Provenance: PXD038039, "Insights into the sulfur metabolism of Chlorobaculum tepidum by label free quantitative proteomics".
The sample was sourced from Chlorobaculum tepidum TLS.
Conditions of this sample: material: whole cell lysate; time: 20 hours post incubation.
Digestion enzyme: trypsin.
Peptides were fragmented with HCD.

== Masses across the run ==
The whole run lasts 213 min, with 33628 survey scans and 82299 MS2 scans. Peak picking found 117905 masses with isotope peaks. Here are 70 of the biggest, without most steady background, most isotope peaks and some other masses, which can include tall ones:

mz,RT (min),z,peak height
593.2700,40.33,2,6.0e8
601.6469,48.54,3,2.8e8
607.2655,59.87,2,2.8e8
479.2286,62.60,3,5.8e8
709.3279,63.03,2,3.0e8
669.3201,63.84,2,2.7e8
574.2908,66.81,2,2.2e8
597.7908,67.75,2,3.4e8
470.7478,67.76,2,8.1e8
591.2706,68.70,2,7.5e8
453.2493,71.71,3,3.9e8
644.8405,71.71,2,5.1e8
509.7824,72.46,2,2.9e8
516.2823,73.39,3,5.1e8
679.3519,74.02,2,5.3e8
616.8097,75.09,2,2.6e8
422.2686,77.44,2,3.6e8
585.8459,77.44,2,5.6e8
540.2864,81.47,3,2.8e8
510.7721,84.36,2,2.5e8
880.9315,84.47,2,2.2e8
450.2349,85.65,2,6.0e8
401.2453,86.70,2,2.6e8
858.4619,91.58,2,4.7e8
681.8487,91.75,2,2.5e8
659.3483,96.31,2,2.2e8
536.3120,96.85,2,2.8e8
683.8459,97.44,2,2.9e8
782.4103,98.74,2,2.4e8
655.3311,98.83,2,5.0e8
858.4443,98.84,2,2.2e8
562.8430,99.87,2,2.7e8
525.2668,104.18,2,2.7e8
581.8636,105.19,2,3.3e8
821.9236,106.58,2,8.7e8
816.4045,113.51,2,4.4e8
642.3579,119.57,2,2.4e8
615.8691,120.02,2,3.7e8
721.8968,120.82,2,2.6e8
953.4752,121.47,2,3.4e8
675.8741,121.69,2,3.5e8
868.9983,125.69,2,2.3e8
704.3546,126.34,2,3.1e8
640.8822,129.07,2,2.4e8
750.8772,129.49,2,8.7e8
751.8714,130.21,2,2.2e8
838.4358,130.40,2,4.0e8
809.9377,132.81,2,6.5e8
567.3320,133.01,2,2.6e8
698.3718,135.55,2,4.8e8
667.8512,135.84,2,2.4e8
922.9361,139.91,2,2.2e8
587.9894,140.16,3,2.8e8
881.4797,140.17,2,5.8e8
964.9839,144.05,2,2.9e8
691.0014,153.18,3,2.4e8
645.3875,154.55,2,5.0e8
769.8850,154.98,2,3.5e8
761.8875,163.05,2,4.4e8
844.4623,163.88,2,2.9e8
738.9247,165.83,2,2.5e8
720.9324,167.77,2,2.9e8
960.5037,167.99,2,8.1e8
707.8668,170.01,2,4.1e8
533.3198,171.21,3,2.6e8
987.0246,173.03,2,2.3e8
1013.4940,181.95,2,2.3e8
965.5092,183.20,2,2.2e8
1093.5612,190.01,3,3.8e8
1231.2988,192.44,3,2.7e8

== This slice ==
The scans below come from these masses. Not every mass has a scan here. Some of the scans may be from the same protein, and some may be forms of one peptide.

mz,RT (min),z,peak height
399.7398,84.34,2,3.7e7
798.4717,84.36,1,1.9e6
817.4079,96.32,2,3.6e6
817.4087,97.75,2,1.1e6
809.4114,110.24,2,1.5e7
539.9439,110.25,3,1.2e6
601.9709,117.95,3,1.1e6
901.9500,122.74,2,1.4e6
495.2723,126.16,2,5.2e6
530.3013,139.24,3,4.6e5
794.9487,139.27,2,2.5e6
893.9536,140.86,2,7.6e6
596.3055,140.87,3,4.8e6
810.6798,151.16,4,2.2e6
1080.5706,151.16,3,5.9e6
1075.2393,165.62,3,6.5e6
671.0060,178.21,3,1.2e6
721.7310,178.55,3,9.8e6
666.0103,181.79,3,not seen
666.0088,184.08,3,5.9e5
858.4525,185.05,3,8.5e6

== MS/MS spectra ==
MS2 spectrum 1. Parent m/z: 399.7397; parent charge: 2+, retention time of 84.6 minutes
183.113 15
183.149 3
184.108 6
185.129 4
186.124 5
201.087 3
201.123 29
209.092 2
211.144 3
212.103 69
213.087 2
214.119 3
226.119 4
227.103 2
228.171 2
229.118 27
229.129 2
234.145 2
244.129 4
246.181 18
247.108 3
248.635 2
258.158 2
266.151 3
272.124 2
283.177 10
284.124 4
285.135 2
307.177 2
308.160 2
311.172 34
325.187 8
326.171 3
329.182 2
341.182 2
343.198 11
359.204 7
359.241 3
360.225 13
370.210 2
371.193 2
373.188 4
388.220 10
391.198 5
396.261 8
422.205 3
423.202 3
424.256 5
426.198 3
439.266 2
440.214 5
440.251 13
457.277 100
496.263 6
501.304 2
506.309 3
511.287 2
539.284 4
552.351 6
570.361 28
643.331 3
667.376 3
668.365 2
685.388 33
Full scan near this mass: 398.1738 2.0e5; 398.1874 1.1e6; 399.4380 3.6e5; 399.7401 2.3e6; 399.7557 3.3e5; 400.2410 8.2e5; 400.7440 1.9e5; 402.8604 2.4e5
Fragment assignments:
mz,ion
246.181,y2 +VK
360.225,y3 +N
457.277,y4 +P
570.361,y5 +L
685.388,y6 +D
343.198,y6++
229.118,b2 +ID
228.171,y2-H2O
439.266,y4-H2O
440.251,y4-NH3
667.376,y6-H2O
668.365,y6-NH3
201.123,a2
183.149,int(LP-CO)
184.108,int(PN-CO)
186.124,int(NV-CO)
211.144,int(LP)
212.103,int(PN)
214.119,int(NV)
311.172,int(PNV)
325.187,int(LPN)
326.171,int(DLP)
424.256,int(LPNV)
440.214,int(DLPN)
ID: IDLPNVK
Reliability: 99%

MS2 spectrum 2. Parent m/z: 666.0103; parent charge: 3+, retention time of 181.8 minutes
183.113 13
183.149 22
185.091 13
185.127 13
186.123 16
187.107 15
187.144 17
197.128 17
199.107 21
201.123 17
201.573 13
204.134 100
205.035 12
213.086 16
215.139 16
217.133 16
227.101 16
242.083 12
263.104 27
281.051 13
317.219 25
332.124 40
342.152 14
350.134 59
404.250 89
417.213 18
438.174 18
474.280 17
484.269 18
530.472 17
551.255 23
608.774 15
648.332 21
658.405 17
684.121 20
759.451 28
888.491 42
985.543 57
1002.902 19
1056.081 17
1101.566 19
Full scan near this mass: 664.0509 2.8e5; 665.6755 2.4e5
Fragment assignments:
mz,ion
474.280,y3 +IWR
658.405,y5 +AL
759.451,y6 +T
888.491,y7 +E
985.543,y8 +P
484.269,y8-H2O++
ID: MM[Oxidation]SIGFLVDPETALIWR as its M+1 isotope
Reliability: 55%
Not ruled out: M[Oxidation]MSIGFLVDPETALIWR as its M+1 isotope (25%)

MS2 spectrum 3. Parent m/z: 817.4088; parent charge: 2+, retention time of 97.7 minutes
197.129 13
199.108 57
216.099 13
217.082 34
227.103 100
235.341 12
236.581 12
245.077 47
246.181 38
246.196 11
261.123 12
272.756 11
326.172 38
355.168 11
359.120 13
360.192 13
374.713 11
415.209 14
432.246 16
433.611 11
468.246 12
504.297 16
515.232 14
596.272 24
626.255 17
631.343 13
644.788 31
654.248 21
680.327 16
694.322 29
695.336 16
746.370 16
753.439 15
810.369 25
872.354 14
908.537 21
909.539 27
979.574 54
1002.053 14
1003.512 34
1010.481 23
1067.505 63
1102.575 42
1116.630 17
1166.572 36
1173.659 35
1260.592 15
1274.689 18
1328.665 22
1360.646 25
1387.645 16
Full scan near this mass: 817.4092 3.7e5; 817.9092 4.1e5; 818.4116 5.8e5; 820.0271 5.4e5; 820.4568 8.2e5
Fragment assignments:
mz,ion
596.272,y5
695.336,y6 +V
810.369,y7 +D
1010.481,y9 +SI
1067.505,y10 +G
1166.572,y11 +V
746.370,y14++ +VPE
468.246,b5
631.343,y6-CH4SO
1003.512,y10-CH4SO
1102.575,y11-CH4SO
1328.665,y13-CH4SO
ID: AAVPEVGSIDVNM[Oxidation]TSK
Reliability: 90%

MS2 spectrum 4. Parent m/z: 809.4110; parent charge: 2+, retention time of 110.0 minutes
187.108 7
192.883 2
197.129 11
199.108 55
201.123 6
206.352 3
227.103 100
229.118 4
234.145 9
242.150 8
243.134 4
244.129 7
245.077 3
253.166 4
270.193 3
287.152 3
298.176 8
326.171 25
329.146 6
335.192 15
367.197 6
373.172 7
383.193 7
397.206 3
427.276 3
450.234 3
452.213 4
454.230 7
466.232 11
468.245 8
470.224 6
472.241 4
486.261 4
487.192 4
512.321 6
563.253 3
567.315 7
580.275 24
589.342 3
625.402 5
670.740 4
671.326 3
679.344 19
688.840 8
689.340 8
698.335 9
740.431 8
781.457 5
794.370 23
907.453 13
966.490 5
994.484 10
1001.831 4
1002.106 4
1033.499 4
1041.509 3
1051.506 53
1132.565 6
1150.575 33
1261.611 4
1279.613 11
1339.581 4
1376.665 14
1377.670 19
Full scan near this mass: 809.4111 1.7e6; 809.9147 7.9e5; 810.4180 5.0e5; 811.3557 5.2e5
Compared with scan 3, the neutral mass is about 16.00 Da lighter. The peaks in common include that scan's b5. Shifted by that mass: that scan's y5 to 580.275, y6 to 679.344, y7 to 794.370, y9 to 994.484, y10 to 1051.506.
Fragment assignments:
mz,ion
234.145,y2 +SK
335.192,y3 +T
466.232,y4 +M
580.275,y5 +N
679.344,y6 +V
794.370,y7 +D
907.453,y8 +I
454.230,y8++
994.484,y9 +S
1051.506,y10 +G
1150.575,y11 +V
1279.613,y12 +E
1376.665,y13 +P
688.840,y13++
242.150,b3 +AAV
468.245,b5 +PE
567.315,b6 +V
563.253,y5-NH3
1033.499,y10-H2O
1132.565,y11-H2O
1261.611,y12-H2O
450.234,b5-H2O
197.129,int(VP)
199.108,int(PE-CO)
201.123,int(SI)
227.103,int(PE)
229.118,int(EV)
244.129,int(VGS)
326.171,int(VPE)
329.146,int(DVN)
373.172,int(EVGS)
383.193,int(PEVG)
397.206,int(AVPE)
470.224,int(PEVGS)
689.340,y13++ iso1
1377.670,y13 iso1
ID: AAVPEVGSIDVNMTSK
Reliability: 99%

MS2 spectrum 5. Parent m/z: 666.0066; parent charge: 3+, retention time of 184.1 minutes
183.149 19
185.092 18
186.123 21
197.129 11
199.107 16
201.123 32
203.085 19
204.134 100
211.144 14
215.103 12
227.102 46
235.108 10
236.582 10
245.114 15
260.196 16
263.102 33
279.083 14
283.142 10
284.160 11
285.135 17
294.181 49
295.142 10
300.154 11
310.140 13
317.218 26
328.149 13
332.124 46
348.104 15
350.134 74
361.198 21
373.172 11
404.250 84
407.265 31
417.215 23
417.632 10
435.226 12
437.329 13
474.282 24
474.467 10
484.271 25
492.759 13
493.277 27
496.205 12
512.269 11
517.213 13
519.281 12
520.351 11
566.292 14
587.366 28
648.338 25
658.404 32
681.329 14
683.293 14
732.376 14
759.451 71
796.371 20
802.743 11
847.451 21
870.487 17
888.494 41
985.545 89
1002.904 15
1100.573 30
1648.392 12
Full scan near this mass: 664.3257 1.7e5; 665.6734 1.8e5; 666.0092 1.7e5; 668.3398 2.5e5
Fragment assignments:
mz,ion
361.198,y2 +WR
474.282,y3 +I
587.366,y4 +L
658.404,y5 +A
759.451,y6 +T
888.494,y7 +E
985.545,y8 +P
493.277,y8++
1100.573,y9 +D
279.083,b2 +MM[Oxidation]
683.293,b6
796.371,b7 +L
870.487,y7-H2O
484.271,y8-H2O++
348.104,b3-H2O
732.376,b7-CH4SO
310.140,int(PET-H2O)
328.149,int(PET)
512.269,int(PETAL)
ID: MM[Oxidation]SIGFLVDPETALIWR as its M+1 isotope
Reliability: 65%
Not ruled out: M[Oxidation]MSIGFLVDPETALIWR as its M+1 isotope (35%)

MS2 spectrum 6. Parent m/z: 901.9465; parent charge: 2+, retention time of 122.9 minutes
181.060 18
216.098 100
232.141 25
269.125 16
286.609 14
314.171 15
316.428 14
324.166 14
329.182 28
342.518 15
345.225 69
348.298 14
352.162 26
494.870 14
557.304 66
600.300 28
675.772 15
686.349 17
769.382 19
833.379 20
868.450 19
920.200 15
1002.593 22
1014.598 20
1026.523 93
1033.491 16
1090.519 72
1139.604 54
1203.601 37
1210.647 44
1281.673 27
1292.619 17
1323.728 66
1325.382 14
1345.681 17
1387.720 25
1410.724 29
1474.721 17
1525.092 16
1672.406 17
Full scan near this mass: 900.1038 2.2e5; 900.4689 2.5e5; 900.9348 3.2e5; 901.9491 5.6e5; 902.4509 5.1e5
Fragment assignments:
mz,ion
232.141,y2 +GR
345.225,y3 +L
557.304,y5 +PD
686.349,y6 +E
833.379,y7 +M[Oxidation]
1033.491,y9 +TV
1090.519,y10 +G
1203.601,y11 +L
1345.681,y13 +AA
1474.721,y14 +E
216.098,b2 +SQ
329.182,b3 +I
600.300,b6 +EAA
769.382,y7-CH4SO
868.450,y8-CH4SO
1026.523,y10-CH4SO
1139.604,y11-CH4SO
1210.647,y12-CH4SO
1281.673,y13-CH4SO
1410.724,y14-CH4SO
314.171,int(IEA)
ID: SQIEAALGTVM[Oxidation]EPDLGR
Reliability: 90%

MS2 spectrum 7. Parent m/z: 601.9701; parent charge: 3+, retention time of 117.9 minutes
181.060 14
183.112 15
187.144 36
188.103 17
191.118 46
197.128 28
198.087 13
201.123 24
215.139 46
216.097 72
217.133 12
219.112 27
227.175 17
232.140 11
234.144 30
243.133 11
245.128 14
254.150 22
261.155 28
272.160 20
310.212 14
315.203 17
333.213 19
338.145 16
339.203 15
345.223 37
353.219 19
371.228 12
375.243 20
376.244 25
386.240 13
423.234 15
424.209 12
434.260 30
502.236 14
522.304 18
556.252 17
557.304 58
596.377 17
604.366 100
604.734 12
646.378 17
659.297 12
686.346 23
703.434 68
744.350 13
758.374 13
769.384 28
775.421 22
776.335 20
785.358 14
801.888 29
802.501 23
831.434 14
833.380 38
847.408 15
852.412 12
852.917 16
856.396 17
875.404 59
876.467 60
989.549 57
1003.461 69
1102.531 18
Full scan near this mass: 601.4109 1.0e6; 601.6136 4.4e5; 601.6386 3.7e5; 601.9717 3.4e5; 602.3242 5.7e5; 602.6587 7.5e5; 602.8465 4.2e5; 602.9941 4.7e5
Fragment assignments:
mz,ion
232.140,y2 +GR
345.223,y3 +L
557.304,y5 +PD
686.346,y6 +E
833.380,y7 +M[Oxidation]
216.097,b2 +SQ
769.384,y7-CH4SO
198.087,b2-H2O
188.103,a2
ID: SQIEAALGTVM[Oxidation]EPDLGR as its M+1 isotope
Reliability: 90%

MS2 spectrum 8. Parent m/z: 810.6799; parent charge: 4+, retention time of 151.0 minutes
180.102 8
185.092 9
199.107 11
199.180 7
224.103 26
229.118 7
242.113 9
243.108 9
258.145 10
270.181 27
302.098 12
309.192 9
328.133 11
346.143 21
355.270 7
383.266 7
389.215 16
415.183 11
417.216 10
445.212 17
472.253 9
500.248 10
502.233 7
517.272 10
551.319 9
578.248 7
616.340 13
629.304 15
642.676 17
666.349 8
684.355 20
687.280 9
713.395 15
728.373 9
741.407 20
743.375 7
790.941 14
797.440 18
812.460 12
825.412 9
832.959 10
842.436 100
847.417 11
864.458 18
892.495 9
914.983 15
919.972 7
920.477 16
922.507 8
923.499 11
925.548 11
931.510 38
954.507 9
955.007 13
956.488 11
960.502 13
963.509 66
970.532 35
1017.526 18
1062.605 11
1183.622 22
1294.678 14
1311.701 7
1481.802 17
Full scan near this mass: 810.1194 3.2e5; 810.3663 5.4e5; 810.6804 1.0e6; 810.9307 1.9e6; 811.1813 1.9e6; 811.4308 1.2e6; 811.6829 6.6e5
Fragment assignments:
mz,ion
389.215,y3 +NQK
517.272,y4 +Q
616.340,y5 +V
842.436,y7 +PE
970.532,y8 +K
1311.701,y11 +QNV
1481.802,y13 +GL
741.407,y13++
790.941,y14++ +V
864.458,y15++ +M[Oxidation]
914.983,y16++ +T
963.509,y17++ +P
642.676,y17+++
270.181,b3 +VGL
383.266,b4 +I
684.355,b7 +DAD
797.440,b8 +L
960.502,b9 +Y
1017.526,b10 +G
258.145,y2-NH3
500.248,y4-NH3
825.412,y7-NH3
1294.678,y11-NH3
931.510,y17-CH4SO++
954.507,y17-H2O++
551.319,b6-H2O
666.349,b7-H2O
355.270,a4
185.092,int(PS)
199.107,int(PT)
224.103,int(GPS-H2O)
229.118,int(ID)
242.113,int(GPS)
243.108,int(QN)
302.098,int(DAD)
328.133,int(PTM[Oxidation]-H2O)
346.143,int(PTM[Oxidation])
415.183,int(IDAD)
417.216,int(M[Oxidation]VGL)
445.212,int(PTM[Oxidation]V)
502.233,int(PTM[Oxidation]VG)
955.007,y17-H2O++ iso1
ID: VGLIDADLYGPSIPTM[Oxidation]VGLQNVKPEVQNQK
Reliability: 99%

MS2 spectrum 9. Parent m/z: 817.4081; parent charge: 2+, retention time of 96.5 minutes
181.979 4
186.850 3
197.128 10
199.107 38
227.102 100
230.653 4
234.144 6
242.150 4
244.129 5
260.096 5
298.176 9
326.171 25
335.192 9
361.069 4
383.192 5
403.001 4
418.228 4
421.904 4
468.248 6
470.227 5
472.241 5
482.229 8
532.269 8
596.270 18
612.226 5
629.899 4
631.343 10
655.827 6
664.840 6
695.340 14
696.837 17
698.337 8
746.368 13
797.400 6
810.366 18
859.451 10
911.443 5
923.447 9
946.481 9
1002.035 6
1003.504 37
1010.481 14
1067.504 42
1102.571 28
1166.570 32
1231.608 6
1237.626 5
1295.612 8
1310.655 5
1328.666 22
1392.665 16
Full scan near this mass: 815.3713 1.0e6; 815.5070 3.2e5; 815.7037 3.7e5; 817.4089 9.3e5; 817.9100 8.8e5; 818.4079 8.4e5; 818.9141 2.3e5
Same precursor as scan 3. Shared peaks include scan 3's b5, y5, y6, y7, y9, y10, y11 and y14++.
Fragment assignments:
mz,ion
234.144,y2 +SK
335.192,y3 +T
482.229,y4 +M[Oxidation]
596.270,y5 +N
695.340,y6 +V
810.366,y7 +D
923.447,y8 +I
1010.481,y9 +S
1067.504,y10 +G
1166.570,y11 +V
1295.612,y12 +E
1392.665,y13 +P
696.837,y13++
746.368,y14++ +V
242.150,b3 +AAV
468.248,b5 +PE
418.228,y4-CH4SO
532.269,y5-CH4SO
631.343,y6-CH4SO
859.451,y8-CH4SO
946.481,y9-CH4SO
1003.504,y10-CH4SO
1102.571,y11-CH4SO
1231.608,y12-CH4SO
1328.666,y13-CH4SO
664.840,y13-CH4SO++
244.129,int(VGS)
326.171,int(VPE)
383.192,int(PEVG)
470.227,int(PEVGS)
ID: AAVPEVGSIDVNM[Oxidation]TSK
Reliability: 99%

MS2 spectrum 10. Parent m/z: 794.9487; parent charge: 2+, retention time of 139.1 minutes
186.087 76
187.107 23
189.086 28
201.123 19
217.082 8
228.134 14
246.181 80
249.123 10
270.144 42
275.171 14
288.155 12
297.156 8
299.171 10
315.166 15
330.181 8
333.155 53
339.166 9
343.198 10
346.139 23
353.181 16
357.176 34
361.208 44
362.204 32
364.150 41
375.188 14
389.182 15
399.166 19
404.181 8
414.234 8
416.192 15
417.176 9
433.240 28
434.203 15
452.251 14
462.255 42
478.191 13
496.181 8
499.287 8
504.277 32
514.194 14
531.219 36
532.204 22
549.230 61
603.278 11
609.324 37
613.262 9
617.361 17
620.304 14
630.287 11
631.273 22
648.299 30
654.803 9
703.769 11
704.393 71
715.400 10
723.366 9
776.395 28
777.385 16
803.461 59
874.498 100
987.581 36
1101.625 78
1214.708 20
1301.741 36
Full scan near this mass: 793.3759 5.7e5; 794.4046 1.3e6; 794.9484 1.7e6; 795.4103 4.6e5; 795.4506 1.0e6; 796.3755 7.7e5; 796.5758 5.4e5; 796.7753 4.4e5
Fragment assignments:
mz,ion
275.171,y3 +GAK
362.204,y4 +S
433.240,y5 +A
504.277,y6 +A
617.361,y7 +L
704.393,y8 +S
803.461,y9 +V
874.498,y10 +A
987.581,y11 +L
1101.625,y12 +N
1214.708,y13 +L
1301.741,y14 +S
189.086,b2 +ST
288.155,b3 +V
375.188,b4 +S
715.400,b7 +LNL
201.123,y2-NH3
270.144,b3-H2O
357.176,b4-H2O
187.107,int(VS)
228.134,int(LN)
297.156,int(SLN-H2O)
299.171,int(NLA)
315.166,int(SLN)
343.198,int(SLAA)
414.234,int(VSLN)
ID: STVSLNLAVSLAASGAK
Reliability: 99%

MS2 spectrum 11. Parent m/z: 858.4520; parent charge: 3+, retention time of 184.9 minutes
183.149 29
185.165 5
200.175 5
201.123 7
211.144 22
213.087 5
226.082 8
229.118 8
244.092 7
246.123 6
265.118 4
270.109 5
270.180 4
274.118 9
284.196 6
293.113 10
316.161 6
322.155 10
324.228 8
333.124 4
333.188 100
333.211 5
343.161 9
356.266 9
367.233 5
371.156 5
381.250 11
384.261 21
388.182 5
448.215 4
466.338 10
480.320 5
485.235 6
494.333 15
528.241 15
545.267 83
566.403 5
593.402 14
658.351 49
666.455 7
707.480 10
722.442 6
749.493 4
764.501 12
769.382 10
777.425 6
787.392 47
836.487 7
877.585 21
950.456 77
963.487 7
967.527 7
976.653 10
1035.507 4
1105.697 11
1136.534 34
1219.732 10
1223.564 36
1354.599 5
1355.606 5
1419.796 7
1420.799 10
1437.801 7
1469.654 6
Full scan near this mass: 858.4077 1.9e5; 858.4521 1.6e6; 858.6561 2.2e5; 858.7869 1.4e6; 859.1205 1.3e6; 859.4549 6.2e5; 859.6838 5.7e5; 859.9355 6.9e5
Fragment assignments:
mz,ion
333.188,y3 +GTR
448.215,y4 +D
545.267,y5 +P
658.351,y6 +L
787.392,y7 +E
950.456,y8 +Y
1136.534,y9 +W
1223.564,y10 +S
1354.599,y11 +M
384.261,b4
707.480,b7 +PIL
764.501,b8 +G
877.585,b9 +L
976.653,b10 +V
1105.697,b11 +E
1219.732,b12 +N
1437.801,b14 +MS
316.161,y3-NH3
528.241,y5-NH3
769.382,y7-H2O
211.144,b2-NH3
367.233,b4-NH3
480.320,b10-NH3++
1419.796,b14-H2O
200.175,a2
356.266,a4
201.123,int(VE-CO)
213.087,int(PD)
226.082,int(EN-H2O)
229.118,int(VE)
244.092,int(EN)
246.123,int(SW-CO)
265.118,int(YE-CO)
270.109,int(PDG)
270.180,int(GLV)
274.118,int(SW)
284.196,int(ILG)
293.113,int(YE)
324.228,int(PIL)
333.124,int(NMS)
343.161,int(VEN)
371.156,int(PDGT)
381.250,int(PILG)
494.333,int(PILGL)
593.402,int(PILGLV)
1355.606,y11 iso1
1420.799,b14-H2O iso1
ID: KVGVPILGLVENMSWYELPDGTR
Reliability: 99%

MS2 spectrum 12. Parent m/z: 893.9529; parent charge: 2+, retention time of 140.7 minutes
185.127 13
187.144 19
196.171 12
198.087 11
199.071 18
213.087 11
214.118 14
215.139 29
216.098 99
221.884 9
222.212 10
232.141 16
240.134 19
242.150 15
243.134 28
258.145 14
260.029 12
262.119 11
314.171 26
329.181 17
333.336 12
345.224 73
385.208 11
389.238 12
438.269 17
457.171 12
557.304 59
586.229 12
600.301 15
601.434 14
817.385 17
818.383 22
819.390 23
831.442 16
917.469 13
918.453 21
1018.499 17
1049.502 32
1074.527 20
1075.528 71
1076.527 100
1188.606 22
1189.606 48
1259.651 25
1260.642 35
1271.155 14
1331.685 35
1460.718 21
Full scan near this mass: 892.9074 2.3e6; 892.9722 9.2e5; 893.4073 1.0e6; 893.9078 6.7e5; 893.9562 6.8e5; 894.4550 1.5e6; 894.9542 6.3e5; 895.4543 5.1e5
Compared with scan 6, the neutral mass is about 15.99 Da lighter. The peaks in common include scan 6's b2, b3, b6, y2, y3 and y5. Moved by the same mass: scan 6's y7 to 817.385, y10 to 1074.527.
Fragment assignments:
mz,ion
232.141,y2 +GR
345.224,y3 +L
557.304,y5 +PD
817.385,y7 +ME
1074.527,y10 +GTV
216.098,b2 +SQ
329.181,b3 +I
600.301,b6 +EAA
198.087,b2-H2O
199.071,b2-NH3
240.134,int(GTV-H2O)
242.150,int(ALG)
258.145,int(GTV)
314.171,int(IEA)
385.208,int(IEAA)
ID: SQIEAALGTVMEPDLGR
Reliability: 99%

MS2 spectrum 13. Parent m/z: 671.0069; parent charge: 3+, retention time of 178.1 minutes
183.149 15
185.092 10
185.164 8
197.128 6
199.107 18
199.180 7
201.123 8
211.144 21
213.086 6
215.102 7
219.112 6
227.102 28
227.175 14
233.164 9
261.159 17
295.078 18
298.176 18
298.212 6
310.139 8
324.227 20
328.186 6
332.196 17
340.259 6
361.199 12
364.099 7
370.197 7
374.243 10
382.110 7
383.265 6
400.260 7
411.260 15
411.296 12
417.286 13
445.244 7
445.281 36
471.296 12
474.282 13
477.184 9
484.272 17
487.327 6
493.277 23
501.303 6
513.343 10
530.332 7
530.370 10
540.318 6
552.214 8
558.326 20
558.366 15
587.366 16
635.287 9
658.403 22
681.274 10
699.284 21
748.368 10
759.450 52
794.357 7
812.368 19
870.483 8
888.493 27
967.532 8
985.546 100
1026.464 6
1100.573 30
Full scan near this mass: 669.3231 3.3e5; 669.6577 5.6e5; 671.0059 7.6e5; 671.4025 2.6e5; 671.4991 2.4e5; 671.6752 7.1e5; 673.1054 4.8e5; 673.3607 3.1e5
Fragment assignments:
mz,ion
361.199,y2 +WR
474.282,y3 +I
587.366,y4 +L
658.403,y5 +A
759.450,y6 +T
888.493,y7 +E
985.546,y8 +P
493.277,y8++
1100.573,y9 +D
295.078,b2 +M[Oxidation]M[Oxidation]
382.110,b3 +S
552.214,b5 +IG
699.284,b6 +F
812.368,b7 +L
1026.464,b9 +VD
870.483,y7-H2O
967.532,y8-H2O
484.272,y8-H2O++
364.099,b3-H2O
477.184,b4-H2O
635.287,b6-CH4SO
681.274,b6-H2O
748.368,b7-CH4SO
794.357,b7-H2O
185.092,int(DP-CO)
199.107,int(PE-CO)
199.180,int(LI-CO)
201.123,int(SI)
213.086,int(DP)
215.102,int(VD)
227.102,int(PE)
227.175,int(LI)
233.164,int(FL-CO)
261.159,int(FL)
298.212,int(ALI)
328.186,int(LVD)
ID: M[Oxidation]M[Oxidation]SIGFLVDPETALIWR
Reliability: 99%

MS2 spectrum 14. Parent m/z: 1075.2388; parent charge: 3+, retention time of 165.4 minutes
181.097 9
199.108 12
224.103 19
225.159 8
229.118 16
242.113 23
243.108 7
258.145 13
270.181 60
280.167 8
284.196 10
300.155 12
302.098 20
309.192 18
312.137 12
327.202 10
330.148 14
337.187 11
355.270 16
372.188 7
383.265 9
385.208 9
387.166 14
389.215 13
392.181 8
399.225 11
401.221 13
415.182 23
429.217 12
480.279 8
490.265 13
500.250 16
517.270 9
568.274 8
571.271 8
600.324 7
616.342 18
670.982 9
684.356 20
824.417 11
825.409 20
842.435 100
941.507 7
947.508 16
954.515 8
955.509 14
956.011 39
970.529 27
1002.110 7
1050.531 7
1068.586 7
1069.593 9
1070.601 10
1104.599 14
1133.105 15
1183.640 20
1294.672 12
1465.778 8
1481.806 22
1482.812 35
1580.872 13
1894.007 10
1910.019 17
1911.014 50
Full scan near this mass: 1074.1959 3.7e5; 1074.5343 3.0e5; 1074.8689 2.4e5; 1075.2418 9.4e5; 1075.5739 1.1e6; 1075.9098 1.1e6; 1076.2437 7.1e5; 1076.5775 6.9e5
Relative to scan 8, the neutral mass is about 16.00 Da lighter. Shared peaks include that scan's b4, b7, y3, y4, y5, y7, y8 and y13. Moved by the same mass, divided by the ion's charge: scan 8's y17++ to 955.509.
Fragment assignments:
mz,ion
389.215,y3 +NQK
517.270,y4 +Q
616.342,y5 +V
842.435,y7 +PE
970.529,y8 +K
1069.593,y9 +V
1183.640,y10 +N
1481.806,y13 +GLQ
1580.872,y14 +V
1910.019,y17 +PTM
955.509,y17++
270.181,b3 +VGL
383.265,b4 +I
684.356,b7 +DAD
258.145,y2-NH3
372.188,y3-NH3
500.250,y4-NH3
824.417,y7-H2O
825.409,y7-NH3
1294.672,y11-NH3
480.279,b5-H2O
355.270,a4
181.097,int(PT-H2O)
199.108,int(PT)
224.103,int(GPS-H2O)
229.118,int(ID)
242.113,int(GPS)
243.108,int(QN)
284.196,int(GLI)
300.155,int(IDA)
302.098,int(DAD)
312.137,int(PTM-H2O)
330.148,int(PTM)
392.181,int(DLY)
399.225,int(GLID)
401.221,int(MVGL)
415.182,int(IDAD)
429.217,int(PTMV)
568.274,int(PEVQN)
1070.601,y9 iso1
1482.812,y13 iso1
ID: VGLIDADLYGPSIPTMVGLQNVKPEVQNQK
Reliability: 90%

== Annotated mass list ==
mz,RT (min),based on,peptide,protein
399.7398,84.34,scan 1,IDLPNVK,Iron-sulfur cluster carrier protein (Q8KBK2)
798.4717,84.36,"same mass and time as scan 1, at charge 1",IDLPNVK,Iron-sulfur cluster carrier protein (Q8KBK2)
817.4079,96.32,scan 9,AAVPEVGSIDVNM[Oxidation]TSK,Iron-sulfur cluster carrier protein (Q8KBK2)
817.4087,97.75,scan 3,AAVPEVGSIDVNM[Oxidation]TSK,Iron-sulfur cluster carrier protein (Q8KBK2)
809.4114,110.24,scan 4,AAVPEVGSIDVNMTSK,Iron-sulfur cluster carrier protein (Q8KBK2)
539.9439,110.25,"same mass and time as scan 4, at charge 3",AAVPEVGSIDVNMTSK,Iron-sulfur cluster carrier protein (Q8KBK2)
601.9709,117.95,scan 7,SQIEAALGTVM[Oxidation]EPDLGR as its M+1 isotope,Iron-sulfur cluster carrier protein (Q8KBK2)
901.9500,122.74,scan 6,SQIEAALGTVM[Oxidation]EPDLGR,Iron-sulfur cluster carrier protein (Q8KBK2)
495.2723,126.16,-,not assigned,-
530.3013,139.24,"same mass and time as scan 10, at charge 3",STVSLNLAVSLAASGAK,Iron-sulfur cluster carrier protein (Q8KBK2)
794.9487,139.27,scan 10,STVSLNLAVSLAASGAK,Iron-sulfur cluster carrier protein (Q8KBK2)
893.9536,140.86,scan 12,SQIEAALGTVMEPDLGR,Iron-sulfur cluster carrier protein (Q8KBK2)
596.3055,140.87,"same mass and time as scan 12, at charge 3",SQIEAALGTVMEPDLGR,Iron-sulfur cluster carrier protein (Q8KBK2)
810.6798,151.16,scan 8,VGLIDADLYGPSIPTM[Oxidation]VGLQNVKPEVQNQK,Iron-sulfur cluster carrier protein (Q8KBK2)
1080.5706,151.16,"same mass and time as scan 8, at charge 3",VGLIDADLYGPSIPTM[Oxidation]VGLQNVKPEVQNQK,Iron-sulfur cluster carrier protein (Q8KBK2)
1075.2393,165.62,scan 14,VGLIDADLYGPSIPTMVGLQNVKPEVQNQK,Iron-sulfur cluster carrier protein (Q8KBK2)
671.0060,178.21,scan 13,M[Oxidation]M[Oxidation]SIGFLVDPETALIWR,Iron-sulfur cluster carrier protein (Q8KBK2)
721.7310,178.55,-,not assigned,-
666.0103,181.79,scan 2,MM[Oxidation]SIGFLVDPETALIWR as its M+1 isotope (uncertain),"Iron-sulfur cluster carrier protein (Q8KBK2), if the peptide is right"
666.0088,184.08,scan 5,MM[Oxidation]SIGFLVDPETALIWR as its M+1 isotope (site uncertain),Iron-sulfur cluster carrier protein (Q8KBK2)
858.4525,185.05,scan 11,KVGVPILGLVENMSWYELPDGTR,Iron-sulfur cluster carrier protein (Q8KBK2)

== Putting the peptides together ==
- Scans 1, 3, 4, 5, 6, 7, 8, 9, 10, 11, 12, 13 and 14: 7 peptides of Iron-sulfur cluster carrier protein (CT1785, Q8KBK2). These scans cover residues 7-23, 69-84, 115-121, 136-182, 193-209 and 279-301 of its 375 residues. Scan 2 may belong here too.